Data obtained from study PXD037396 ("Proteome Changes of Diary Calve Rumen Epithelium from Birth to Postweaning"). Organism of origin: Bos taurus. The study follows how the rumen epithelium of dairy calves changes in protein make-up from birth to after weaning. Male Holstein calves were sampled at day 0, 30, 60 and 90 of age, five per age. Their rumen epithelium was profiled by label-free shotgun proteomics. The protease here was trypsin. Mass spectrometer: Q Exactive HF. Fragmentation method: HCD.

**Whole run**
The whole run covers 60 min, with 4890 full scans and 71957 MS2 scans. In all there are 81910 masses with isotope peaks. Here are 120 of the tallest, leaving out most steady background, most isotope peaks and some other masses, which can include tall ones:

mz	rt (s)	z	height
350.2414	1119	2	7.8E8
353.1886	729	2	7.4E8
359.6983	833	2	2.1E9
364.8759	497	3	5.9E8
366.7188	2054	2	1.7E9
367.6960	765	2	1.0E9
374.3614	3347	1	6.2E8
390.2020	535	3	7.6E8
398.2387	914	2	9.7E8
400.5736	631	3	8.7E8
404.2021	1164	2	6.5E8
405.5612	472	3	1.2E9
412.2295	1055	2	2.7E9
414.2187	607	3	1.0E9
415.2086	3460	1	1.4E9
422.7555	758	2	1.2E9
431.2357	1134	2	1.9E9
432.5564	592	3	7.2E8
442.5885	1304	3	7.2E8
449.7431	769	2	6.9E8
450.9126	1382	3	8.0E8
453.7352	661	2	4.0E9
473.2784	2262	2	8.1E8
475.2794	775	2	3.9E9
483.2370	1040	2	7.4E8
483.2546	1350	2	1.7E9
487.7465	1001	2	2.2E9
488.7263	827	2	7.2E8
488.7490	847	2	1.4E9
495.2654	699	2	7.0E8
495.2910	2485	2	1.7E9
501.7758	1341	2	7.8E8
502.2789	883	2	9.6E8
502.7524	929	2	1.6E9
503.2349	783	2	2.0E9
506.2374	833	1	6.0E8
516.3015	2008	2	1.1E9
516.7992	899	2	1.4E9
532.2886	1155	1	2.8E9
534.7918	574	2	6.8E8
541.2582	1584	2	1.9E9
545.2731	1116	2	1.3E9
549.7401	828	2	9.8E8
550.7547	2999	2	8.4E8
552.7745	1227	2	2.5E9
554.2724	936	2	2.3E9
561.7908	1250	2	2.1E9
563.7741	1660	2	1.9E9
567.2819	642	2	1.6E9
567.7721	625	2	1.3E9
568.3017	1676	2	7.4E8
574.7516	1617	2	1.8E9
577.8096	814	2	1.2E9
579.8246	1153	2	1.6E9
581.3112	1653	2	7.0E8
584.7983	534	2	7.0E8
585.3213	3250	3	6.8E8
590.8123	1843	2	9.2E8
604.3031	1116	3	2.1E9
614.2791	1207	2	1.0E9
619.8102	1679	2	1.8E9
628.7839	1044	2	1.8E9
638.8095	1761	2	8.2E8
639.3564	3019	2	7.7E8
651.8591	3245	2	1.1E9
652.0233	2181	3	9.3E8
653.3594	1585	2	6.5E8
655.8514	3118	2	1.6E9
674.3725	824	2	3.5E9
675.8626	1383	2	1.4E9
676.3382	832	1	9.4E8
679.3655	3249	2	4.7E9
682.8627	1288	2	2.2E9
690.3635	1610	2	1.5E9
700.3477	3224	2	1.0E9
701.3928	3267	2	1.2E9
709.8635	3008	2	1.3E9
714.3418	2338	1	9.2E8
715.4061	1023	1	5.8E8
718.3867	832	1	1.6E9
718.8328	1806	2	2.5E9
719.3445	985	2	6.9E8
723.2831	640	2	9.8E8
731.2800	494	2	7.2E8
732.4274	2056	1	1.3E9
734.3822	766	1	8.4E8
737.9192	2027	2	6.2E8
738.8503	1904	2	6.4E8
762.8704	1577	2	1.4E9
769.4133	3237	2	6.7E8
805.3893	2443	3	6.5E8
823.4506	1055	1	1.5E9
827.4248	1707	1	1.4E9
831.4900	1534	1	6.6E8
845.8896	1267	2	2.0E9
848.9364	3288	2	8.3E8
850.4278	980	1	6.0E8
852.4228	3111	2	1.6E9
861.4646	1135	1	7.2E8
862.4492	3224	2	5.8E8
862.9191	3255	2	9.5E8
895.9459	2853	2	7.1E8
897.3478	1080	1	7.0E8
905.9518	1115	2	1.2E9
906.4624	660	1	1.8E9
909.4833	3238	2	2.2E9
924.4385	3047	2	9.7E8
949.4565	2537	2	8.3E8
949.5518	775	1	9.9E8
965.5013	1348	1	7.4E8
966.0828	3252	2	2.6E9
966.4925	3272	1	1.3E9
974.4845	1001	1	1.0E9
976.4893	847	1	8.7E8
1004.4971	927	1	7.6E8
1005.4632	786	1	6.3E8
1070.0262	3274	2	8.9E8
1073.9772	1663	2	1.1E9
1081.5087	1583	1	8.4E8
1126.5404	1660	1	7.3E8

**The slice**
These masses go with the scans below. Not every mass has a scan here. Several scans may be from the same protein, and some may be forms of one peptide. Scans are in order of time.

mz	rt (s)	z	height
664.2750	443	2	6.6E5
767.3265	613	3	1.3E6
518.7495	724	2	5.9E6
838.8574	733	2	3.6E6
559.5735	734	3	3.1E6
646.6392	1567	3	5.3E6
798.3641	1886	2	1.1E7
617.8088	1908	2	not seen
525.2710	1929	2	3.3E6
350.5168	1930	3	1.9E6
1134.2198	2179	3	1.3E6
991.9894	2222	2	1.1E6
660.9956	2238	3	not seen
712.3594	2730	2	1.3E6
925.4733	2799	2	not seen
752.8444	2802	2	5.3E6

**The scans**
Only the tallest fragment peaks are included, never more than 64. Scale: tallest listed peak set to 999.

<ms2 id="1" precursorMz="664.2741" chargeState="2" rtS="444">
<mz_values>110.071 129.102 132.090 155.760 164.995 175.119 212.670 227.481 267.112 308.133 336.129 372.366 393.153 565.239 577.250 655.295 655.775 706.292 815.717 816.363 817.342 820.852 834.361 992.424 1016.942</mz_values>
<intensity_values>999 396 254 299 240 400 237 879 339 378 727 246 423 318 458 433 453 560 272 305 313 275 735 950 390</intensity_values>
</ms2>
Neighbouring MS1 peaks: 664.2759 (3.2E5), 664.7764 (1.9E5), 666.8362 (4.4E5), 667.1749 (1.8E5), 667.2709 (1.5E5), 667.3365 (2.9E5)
Explained peaks:
imm(H) 110.071
y1 175.119
a3 308.133
b3 336.129
b4 393.153
y10(2+) 565.239
y5 577.250
precursor-NH3(2+) 655.775
y6 706.292
y7 834.361
y9 992.424
First choice: (pyro)-QSHGTQEGC(cam)ANR (0.99)
Source protein: Repetin (RPTN, A0A3Q1M4I0)

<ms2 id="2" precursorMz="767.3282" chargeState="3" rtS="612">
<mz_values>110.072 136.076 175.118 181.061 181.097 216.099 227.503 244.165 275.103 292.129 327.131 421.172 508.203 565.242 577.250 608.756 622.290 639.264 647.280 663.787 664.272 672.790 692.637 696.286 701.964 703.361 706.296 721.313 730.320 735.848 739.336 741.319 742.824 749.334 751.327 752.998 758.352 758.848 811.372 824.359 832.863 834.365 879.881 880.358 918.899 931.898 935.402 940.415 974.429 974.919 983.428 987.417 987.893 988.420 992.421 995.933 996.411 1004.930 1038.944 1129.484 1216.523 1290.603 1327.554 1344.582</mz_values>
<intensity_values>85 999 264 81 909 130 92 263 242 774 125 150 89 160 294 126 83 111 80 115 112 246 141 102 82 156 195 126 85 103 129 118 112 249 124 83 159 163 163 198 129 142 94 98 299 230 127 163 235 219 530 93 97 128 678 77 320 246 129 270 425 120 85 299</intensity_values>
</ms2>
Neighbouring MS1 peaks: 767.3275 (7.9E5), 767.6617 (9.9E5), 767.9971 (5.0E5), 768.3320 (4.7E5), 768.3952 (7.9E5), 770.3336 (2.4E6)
Relative to scan 1, the neutral mass is about 972.43 Da heavier. Recurring here: scan 1's y1, y5, y6, y7, y9 and y10(2+).
Explained peaks:
imm(H) 110.072
imm(Y) 136.076
y1 175.118
int SQ 216.099
b2-NH3 275.103
b2 292.129
b3 421.172
b4 508.203
y10(2+) 565.242
y5 577.250
y11(2+) 608.756
y12-H2O(2+) 663.787
y12-NH3(2+) 664.272
y12(2+) 672.790
y6 706.296
y13-NH3(2+) 742.824
y13(2+) 751.327
y14-NH3(2+) 824.359
y14(2+) 832.863
y7 834.365
y16-NH3(2+) 931.898
y8 935.402
y16(2+) 940.415
y9 992.421
y17-H2O(2+) 995.933
y17-NH3(2+) 996.411
y17(2+) 1004.930
y10 1129.484
y11 1216.523
y12-NH3 1327.554
y12 1344.582
First choice: YQESQYR(cit)QSHGTQEGC(cam)ANR (0.90)
Source protein: Repetin (RPTN, A0A3Q1M4I0)

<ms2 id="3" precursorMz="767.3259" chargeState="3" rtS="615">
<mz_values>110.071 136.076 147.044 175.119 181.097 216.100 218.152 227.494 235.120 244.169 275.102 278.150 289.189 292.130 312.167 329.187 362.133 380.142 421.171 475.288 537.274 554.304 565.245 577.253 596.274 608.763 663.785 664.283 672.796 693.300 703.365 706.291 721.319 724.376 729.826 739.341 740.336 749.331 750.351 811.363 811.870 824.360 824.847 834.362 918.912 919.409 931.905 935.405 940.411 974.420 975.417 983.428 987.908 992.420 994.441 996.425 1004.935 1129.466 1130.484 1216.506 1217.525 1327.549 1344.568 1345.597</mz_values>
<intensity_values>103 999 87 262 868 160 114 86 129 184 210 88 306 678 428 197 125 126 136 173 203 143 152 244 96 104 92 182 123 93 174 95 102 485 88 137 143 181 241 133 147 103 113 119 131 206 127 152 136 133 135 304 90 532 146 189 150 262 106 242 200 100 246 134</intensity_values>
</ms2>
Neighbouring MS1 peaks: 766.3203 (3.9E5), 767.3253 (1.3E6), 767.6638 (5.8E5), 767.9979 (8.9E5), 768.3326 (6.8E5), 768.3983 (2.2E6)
The same precursor as scan 2 and at about the same time. Shared peaks include scan 2's y10, y10(2+), y11, y11(2+), y12, y12(2+), y16(2+) and y17(2+).
Explained peaks:
imm(H) 110.071
imm(Y) 136.076
y1 175.119
int SQ 216.100
b2-NH3 275.102
b2 292.130
b3 421.171
y10(2+) 565.245
y5 577.253
y11(2+) 608.763
y12-H2O(2+) 663.785
y12-NH3(2+) 664.283
y12(2+) 672.796
y6 706.291
y14-NH3(2+) 824.360
y7 834.362
y16-NH3(2+) 931.905
y8 935.405
y16(2+) 940.411
y9-H2O 974.420
y9-H2O isotope 975.417
y9 992.420
y17-NH3(2+) 996.425
y17(2+) 1004.935
y10 1129.466
y11 1216.506
y12-NH3 1327.549
y12 1344.568
First choice: YQESQYR(cit)QSHGTQEGC(cam)ANR (0.90)
Source protein: Repetin (RPTN, A0A3Q1M4I0)

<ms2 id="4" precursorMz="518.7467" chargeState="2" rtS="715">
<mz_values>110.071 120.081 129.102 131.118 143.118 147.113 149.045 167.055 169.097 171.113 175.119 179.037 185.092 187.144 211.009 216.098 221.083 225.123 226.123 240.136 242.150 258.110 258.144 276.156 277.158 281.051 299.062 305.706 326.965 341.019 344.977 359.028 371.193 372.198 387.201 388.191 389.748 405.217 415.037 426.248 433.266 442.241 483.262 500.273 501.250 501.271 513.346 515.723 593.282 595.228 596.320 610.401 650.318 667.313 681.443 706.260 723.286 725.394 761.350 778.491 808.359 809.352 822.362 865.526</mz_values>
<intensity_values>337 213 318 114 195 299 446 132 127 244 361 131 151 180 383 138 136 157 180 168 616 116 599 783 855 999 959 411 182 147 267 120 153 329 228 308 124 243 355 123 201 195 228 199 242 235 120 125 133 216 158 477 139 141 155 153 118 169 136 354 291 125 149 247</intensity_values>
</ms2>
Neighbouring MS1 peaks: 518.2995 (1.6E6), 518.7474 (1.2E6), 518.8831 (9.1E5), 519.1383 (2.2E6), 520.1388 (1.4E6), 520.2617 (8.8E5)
Explained peaks:
y1-H2O 129.102
y1 147.113
a2 187.144
y5 595.228
y6-NH3 706.260
y6 723.286
y7 822.362
First choice: LTVQAC(cam)C(cam)GK (0.90)
Source protein: Transmembrane protease serine (TMPRSS11A, E1BQ07)
Apparently also in the isolation window: AVSPAPPIKR [z=2] - b2 171.113, y1 175.119, b3 258.144, y5 610.401, y6 681.443, y7 778.491, y8 865.526

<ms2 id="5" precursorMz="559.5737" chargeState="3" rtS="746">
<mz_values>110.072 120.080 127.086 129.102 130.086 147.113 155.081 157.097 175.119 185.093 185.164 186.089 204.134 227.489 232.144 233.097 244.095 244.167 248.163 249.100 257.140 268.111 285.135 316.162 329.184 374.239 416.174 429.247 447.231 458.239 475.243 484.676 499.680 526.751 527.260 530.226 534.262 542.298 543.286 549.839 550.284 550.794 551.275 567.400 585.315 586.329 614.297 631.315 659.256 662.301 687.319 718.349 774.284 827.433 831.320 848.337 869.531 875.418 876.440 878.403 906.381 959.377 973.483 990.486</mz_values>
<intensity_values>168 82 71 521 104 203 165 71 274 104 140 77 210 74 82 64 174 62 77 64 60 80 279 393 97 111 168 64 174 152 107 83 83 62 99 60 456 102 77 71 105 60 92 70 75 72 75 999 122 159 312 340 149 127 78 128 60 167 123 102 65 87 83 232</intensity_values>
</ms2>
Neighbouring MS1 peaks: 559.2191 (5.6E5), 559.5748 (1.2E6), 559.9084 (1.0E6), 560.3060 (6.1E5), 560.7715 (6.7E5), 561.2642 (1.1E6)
Explained peaks:
imm(H) 110.072
imm(F) 120.080
int SP-CO 157.097
y1 175.119
int SP 185.093
int GQ 186.089
y2 232.144
a2 257.140
b2 285.135
y6(2+) 316.162
b3 416.174
y4 447.231
b4 530.226
y5 534.262
y6-NH3 614.297
y6 631.315
b5 659.256
y7 718.349
b6 774.284
b7 831.320
b8 959.377
First choice: FHMNEDGQSPSSQGR (0.99)
Source protein: Repetin (RPTN, A0A3Q1M4I0)

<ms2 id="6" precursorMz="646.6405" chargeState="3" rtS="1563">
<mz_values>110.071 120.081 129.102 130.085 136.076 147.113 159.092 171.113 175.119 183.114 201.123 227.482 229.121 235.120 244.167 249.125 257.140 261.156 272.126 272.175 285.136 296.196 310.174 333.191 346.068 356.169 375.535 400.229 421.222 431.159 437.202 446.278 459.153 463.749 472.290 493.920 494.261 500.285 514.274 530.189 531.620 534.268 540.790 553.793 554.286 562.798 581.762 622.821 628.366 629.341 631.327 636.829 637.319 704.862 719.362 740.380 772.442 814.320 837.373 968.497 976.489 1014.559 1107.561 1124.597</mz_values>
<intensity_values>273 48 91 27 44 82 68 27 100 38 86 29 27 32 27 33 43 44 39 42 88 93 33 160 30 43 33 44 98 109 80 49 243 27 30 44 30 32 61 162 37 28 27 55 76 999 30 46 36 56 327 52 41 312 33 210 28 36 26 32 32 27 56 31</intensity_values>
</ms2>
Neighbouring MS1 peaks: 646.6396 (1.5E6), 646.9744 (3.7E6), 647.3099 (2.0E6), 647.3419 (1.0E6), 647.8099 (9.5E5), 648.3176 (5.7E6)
Explained peaks:
imm(H) 110.071
imm(F) 120.081
y1 175.119
int HP 235.120
int FH-CO 257.140
int FH 285.136
b3 346.068
int AFH 356.169
y3 400.229
a4 431.159
b4 459.153
y8(2+) 463.749
y9(2+) 514.274
b5 530.189
y14(3+) 531.620
y10-H2O(2+) 553.793
y10-NH3(2+) 554.286
y10(2+) 562.798
y11-NH3(2+) 622.821
y11(2+) 631.327
y12(2+) 704.862
y13(2+) 740.380
b7 814.320
y10-NH3 1107.561
y10 1124.597
First choice: C(pyrocam)SDLAFHPTQNAGRPQR (0.70); alternatively none of these (0.30)
Source protein: Repetin (RPTN, A0A3Q1M4I0), if the peptide is right

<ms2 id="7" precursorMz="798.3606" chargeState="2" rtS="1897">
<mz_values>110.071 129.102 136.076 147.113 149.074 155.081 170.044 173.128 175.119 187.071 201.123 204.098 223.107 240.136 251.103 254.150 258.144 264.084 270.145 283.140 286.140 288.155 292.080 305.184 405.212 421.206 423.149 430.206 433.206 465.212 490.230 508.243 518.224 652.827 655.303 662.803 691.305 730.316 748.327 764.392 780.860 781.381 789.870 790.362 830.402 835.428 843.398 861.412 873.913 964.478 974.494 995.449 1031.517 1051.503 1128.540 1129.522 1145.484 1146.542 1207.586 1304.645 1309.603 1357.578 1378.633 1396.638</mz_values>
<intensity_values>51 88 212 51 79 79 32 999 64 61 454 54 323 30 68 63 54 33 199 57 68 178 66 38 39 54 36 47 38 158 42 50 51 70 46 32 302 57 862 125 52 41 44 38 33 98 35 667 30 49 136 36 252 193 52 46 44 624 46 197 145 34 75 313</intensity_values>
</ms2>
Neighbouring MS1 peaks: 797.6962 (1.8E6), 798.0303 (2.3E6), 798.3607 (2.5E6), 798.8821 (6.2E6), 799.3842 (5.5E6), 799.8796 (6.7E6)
Explained peaks:
imm(Y) 136.076
y1 175.119
a2 264.084
b2 292.080
y12(2+) 652.827
y6 764.392
y7 835.428
y8 964.478
y9 1051.503
y11 1207.586
y12 1304.645
First choice: MC(cam)PGVSEAPELYSR (0.90)
Source protein: Mas-related G-protein coupled receptor member F (MRGPRF, Q17QL0)

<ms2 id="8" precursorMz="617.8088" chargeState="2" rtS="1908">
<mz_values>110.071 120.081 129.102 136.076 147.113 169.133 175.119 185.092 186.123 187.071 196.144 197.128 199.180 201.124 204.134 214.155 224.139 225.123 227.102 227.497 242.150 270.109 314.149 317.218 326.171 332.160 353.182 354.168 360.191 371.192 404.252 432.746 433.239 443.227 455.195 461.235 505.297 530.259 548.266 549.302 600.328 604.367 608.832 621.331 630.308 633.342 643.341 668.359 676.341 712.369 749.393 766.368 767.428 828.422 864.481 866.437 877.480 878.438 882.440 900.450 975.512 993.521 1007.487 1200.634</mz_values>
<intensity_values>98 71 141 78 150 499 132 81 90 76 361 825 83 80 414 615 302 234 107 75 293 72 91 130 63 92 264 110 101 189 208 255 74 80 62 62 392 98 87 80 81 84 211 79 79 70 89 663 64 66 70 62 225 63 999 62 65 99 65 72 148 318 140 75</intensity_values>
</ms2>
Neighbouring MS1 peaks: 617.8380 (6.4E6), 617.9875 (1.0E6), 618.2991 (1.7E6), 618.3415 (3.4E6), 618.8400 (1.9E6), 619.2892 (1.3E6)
Explained peaks:
imm(F) 120.081
y1 175.119
y5 621.331
y6 749.393
y7 878.438
y8 1007.487
First choice: AGVEEQFGELR (0.90)
Source protein: Tripartite motif containing 16 (TRIM16, A0AAA9SRA4)
Apparently also in the isolation window: QLEPVYTSLGK [z=2] - y1 147.113, y2 204.134, b2 242.150, y3 317.218, b3 371.192, y4 404.252, y5 505.297, y6 668.359, y7 767.428, y8 864.481, y9 993.521

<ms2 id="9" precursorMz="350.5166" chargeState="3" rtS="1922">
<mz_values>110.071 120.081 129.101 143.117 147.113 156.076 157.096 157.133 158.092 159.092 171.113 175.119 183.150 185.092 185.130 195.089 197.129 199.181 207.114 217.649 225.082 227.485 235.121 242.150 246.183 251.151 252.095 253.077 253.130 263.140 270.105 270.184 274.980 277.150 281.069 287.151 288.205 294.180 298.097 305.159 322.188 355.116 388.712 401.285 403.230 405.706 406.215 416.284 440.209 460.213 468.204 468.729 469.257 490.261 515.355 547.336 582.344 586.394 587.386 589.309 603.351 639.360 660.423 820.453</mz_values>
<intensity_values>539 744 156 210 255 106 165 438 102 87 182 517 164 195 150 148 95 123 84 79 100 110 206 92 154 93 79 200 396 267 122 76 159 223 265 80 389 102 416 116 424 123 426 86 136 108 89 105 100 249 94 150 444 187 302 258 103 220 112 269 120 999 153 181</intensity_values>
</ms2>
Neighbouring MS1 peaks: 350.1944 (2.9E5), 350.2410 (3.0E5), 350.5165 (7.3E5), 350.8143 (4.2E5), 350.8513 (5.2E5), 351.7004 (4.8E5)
Explained peaks:
imm(H) 110.071
imm(F) 120.081
y1-NH3 158.092
y1 175.119
y2-NH3 305.159
y2 322.188
int C(cam)HG 355.116
y6(2+) 388.712
a4 440.209
y7-NH3(2+) 460.213
b4 468.204
y7(2+) 468.729
y3 469.257
y4 582.344
y5 639.360
First choice: LC(cam)HGLFFR (0.99)
Source protein: Hypoxia up-regulated protein 1 (HYOU1, A0A3Q1MJM1)

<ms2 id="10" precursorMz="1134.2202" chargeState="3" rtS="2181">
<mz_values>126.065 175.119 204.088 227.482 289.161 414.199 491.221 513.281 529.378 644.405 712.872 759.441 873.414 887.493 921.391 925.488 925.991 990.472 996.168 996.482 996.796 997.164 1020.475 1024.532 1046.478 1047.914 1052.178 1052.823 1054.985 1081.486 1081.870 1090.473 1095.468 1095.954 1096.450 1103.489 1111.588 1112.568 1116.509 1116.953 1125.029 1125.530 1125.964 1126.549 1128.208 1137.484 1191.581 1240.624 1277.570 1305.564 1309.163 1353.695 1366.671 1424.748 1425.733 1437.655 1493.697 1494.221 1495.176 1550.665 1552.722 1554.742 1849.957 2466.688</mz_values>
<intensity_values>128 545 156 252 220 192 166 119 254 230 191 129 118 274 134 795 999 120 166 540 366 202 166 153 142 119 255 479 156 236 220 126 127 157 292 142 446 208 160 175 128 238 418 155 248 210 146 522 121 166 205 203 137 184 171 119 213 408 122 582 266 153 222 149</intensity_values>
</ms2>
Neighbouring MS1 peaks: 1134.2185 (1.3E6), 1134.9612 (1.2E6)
Explained peaks:
y1 175.119
b5 414.199
y4 529.378
y5 644.405
y12(2+) 712.872
y6 759.441
y7 887.493
b10 921.391
y16(2+) 925.488
y16(2+) isotope 925.991
b11 1020.475
y29(3+) 1052.178
y9 1111.588
y20(2+) 1126.549
precursor-NH3(3+) 1128.208
y10 1240.624
b13 1277.570
y11 1353.695
y12 1424.748
b16 1550.665
y16 1849.957
First choice: TGSPAPSADHVQEASDPSLQALESHQDDILKR at M+1 (0.70); alternatively TGSPAPSADHVQEASDPSLQ(deam)ALESHQDDILKR (0.15); alternatively none of these (0.15)
The extra dalton could be deamidation or an isotope peak.
Source protein: Aminoacyl tRNA synthase complex-interacting multifunctional protein 2 (AIMP2, Q0II26)

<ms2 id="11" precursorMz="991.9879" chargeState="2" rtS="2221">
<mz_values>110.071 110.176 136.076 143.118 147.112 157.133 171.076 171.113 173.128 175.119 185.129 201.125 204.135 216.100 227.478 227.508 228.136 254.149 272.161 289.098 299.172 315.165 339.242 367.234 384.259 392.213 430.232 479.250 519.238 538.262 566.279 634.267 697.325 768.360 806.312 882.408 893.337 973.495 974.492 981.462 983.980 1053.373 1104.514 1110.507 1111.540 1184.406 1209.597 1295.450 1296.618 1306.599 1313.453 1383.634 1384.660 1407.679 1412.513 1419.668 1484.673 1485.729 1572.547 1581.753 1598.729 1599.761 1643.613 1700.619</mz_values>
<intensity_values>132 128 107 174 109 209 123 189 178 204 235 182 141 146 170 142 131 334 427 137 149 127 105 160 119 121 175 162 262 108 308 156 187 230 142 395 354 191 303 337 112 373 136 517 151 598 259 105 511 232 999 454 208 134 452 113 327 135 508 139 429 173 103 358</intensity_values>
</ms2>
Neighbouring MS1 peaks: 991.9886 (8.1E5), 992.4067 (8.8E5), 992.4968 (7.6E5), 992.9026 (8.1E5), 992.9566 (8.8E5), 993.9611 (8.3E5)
Explained peaks:
y1 147.112
a2 157.133
b2 185.129
y2 204.135
b3-H2O 254.149
b3 272.161
int SIN 315.165
b4-H2O 367.234
y4 392.213
y5 479.250
y6 566.279
y7 697.325
y8 768.360
y9 882.408
y10 981.462
y11 1110.507
y12 1209.597
y13 1296.618
y14 1383.634
y15 1484.673
y16 1598.729
First choice: ALSINTSSVEVNAMSSSTGK (0.99)
Source protein: Transmembrane protease serine (TMPRSS11A, E1BQ07)

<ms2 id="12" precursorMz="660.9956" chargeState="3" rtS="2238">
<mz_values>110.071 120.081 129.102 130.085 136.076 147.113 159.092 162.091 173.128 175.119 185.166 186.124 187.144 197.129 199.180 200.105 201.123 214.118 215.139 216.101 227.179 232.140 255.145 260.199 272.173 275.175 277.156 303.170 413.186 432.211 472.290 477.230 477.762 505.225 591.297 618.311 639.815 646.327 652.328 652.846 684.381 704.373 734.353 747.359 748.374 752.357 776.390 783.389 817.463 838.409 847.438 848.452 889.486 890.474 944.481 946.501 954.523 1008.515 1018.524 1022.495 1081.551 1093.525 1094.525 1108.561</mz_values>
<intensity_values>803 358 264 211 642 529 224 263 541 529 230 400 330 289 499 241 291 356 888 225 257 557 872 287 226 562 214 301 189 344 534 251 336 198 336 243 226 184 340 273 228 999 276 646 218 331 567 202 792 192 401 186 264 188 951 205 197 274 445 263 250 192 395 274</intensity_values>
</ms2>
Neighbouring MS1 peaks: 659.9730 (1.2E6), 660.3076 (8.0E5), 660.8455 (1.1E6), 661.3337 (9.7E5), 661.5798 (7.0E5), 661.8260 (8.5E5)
Explained peaks:
imm(H) 110.071
imm(Y) 136.076
imm(W) 159.092
a2 173.128
y1 175.119
b2 201.123
int PWE 413.186
y4 472.290
y6 684.381
y12(2+) 747.359
y7 847.438
y8 944.481
y9 1081.551
First choice: VTNTAPWEHPYPDLPSR at M+1 (0.95)
Source protein: Tripartite motif containing 16 (TRIM16, A0AAA9SRA4)

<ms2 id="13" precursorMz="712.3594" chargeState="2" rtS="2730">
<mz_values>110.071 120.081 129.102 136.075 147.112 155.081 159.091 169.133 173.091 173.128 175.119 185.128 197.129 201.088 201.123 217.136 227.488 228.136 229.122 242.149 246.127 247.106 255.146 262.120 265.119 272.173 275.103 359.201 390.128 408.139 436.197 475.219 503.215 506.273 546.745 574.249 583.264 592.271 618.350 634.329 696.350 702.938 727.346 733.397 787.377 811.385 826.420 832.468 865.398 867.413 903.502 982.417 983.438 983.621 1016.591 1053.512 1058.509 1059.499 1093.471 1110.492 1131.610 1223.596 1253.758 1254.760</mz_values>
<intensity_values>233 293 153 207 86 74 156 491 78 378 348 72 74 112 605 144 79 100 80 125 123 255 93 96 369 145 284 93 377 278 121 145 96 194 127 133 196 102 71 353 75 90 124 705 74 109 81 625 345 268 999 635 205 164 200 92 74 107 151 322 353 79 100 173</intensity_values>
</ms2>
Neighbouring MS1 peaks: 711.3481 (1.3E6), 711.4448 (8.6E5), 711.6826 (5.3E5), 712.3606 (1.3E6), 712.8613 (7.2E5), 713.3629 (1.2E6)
Explained peaks:
imm(F) 120.081
imm(Y) 136.075
y1 175.119
int IA 185.128
int VQ 228.136
y2-NH3 255.146
a2 265.119
y2 272.173
b2-H2O 275.103
y3 359.201
b3-H2O 390.128
b3 408.139
b4-H2O 503.215
y4 506.273
b5-H2O 574.249
b5 592.271
y5 634.329
y6 733.397
y7 832.468
y8 903.502
y9 1016.591
y10 1131.610
First choice: EYDIAVVQFSPR (0.99)
Source protein: Transmembrane protease serine (TMPRSS11A, E1BQ07)

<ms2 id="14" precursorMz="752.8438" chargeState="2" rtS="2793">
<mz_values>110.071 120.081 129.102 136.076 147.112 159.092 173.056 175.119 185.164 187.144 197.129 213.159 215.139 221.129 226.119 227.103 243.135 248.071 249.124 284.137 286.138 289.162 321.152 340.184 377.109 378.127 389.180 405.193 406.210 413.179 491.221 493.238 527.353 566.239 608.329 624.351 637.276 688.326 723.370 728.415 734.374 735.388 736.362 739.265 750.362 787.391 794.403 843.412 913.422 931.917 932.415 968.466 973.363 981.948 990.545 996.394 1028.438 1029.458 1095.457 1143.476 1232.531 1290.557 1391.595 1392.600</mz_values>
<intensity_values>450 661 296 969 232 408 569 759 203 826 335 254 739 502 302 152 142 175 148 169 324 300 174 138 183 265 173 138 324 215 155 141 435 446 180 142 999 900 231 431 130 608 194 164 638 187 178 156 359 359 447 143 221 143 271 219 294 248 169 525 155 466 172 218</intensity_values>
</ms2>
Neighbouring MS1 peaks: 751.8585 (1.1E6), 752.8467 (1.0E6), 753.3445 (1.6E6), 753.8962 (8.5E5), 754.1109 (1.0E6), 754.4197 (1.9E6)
Explained peaks:
imm(F) 120.081
y1-H2O 129.102
imm(Y) 136.076
y1 147.112
a2 187.144
b2-H2O 197.129
b2 215.139
int FDD 378.127
y3-NH3 389.180
y3 406.210
y4 566.239
y5 637.276
y6 750.362
y7 913.422
y8 1028.438
y9 1143.476
y10 1290.557
y11 1391.595
y11 isotope 1392.600
First choice: ITFDDYIAC(cam)C(cam)VK (0.99)
Source protein: Sorcin (SRI, A0A3Q1M7S5)

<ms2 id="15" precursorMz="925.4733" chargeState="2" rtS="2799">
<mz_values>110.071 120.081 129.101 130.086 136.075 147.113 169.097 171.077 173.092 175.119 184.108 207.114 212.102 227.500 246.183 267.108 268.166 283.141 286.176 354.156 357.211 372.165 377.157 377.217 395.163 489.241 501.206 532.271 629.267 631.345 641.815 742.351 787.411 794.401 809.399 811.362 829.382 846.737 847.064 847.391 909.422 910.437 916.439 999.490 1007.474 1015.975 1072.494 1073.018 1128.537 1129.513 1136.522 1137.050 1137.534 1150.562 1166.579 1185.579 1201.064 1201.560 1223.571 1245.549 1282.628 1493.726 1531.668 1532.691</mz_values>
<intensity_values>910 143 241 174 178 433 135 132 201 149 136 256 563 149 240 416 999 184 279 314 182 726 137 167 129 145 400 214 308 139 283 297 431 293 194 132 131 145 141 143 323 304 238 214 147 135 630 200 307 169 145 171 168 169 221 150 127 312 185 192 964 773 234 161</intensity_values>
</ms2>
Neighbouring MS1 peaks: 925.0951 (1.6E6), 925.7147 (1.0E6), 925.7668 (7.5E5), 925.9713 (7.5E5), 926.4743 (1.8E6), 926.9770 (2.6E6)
Explained peaks:
y1-H2O 129.101
y1-NH3 130.086
imm(Y) 136.075
y1 147.113
b2 173.092
b3-H2O 268.166
int APN 283.141
b3 286.176
b4 357.211
y4 532.271
y5 631.345
y10(2+) 641.815
y6 794.401
y7 909.422
y8 1072.494
y9 1185.579
y10 1282.628
y12 1493.726
First choice: ATIAPNPLYDYVQEQK (0.99)
Source protein: Repetin (RPTN, A0A3Q1M4I0)

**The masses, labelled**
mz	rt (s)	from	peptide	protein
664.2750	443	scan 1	(pyro)-QSHGTQEGC(cam)ANR	RPTN
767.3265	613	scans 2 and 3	YQESQYR(cit)QSHGTQEGC(cam)ANR	RPTN
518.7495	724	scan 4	LTVQAC(cam)C(cam)GK	TMPRSS11A
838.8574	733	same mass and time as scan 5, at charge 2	FHMNEDGQSPSSQGR	RPTN
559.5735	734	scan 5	FHMNEDGQSPSSQGR	RPTN
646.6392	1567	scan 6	C(pyrocam)SDLAFHPTQNAGRPQR (uncertain)	RPTN, if the peptide is right
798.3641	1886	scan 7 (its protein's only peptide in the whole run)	MC(cam)PGVSEAPELYSR	MRGPRF (rests on one peptide)
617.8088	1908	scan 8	AGVEEQFGELR	TRIM16
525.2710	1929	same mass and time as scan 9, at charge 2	LC(cam)HGLFFR	HYOU1
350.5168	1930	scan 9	LC(cam)HGLFFR	HYOU1
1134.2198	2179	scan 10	TGSPAPSADHVQEASDPSLQALESHQDDILKR at M+1 (uncertain)	AIMP2
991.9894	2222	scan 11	ALSINTSSVEVNAMSSSTGK	TMPRSS11A
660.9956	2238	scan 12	VTNTAPWEHPYPDLPSR at M+1	TRIM16
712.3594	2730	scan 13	EYDIAVVQFSPR	TMPRSS11A
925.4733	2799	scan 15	ATIAPNPLYDYVQEQK	RPTN
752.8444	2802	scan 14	ITFDDYIAC(cam)C(cam)VK	SRI

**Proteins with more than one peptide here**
- Scans 1, 2, 3, 5 and 15: 4 peptides of Repetin (RPTN, A0A3Q1M4I0). These scans cover residues 1154-1172, 1175-1189 and 1217-1232 of its 1236 residues. Scan 6 may belong here too.
- Scans 4, 11 and 13: 3 peptides of Transmembrane protease serine (TMPRSS11A, E1BQ07). These scans cover residues 149-177 and 270-281 of its 418 residues.
- Scans 8 and 12: 2 peptides of Tripartite motif containing 16 (TRIM16, A0AAA9SRA4). These scans cover residues 250-260 and 432-448 of its 601 residues.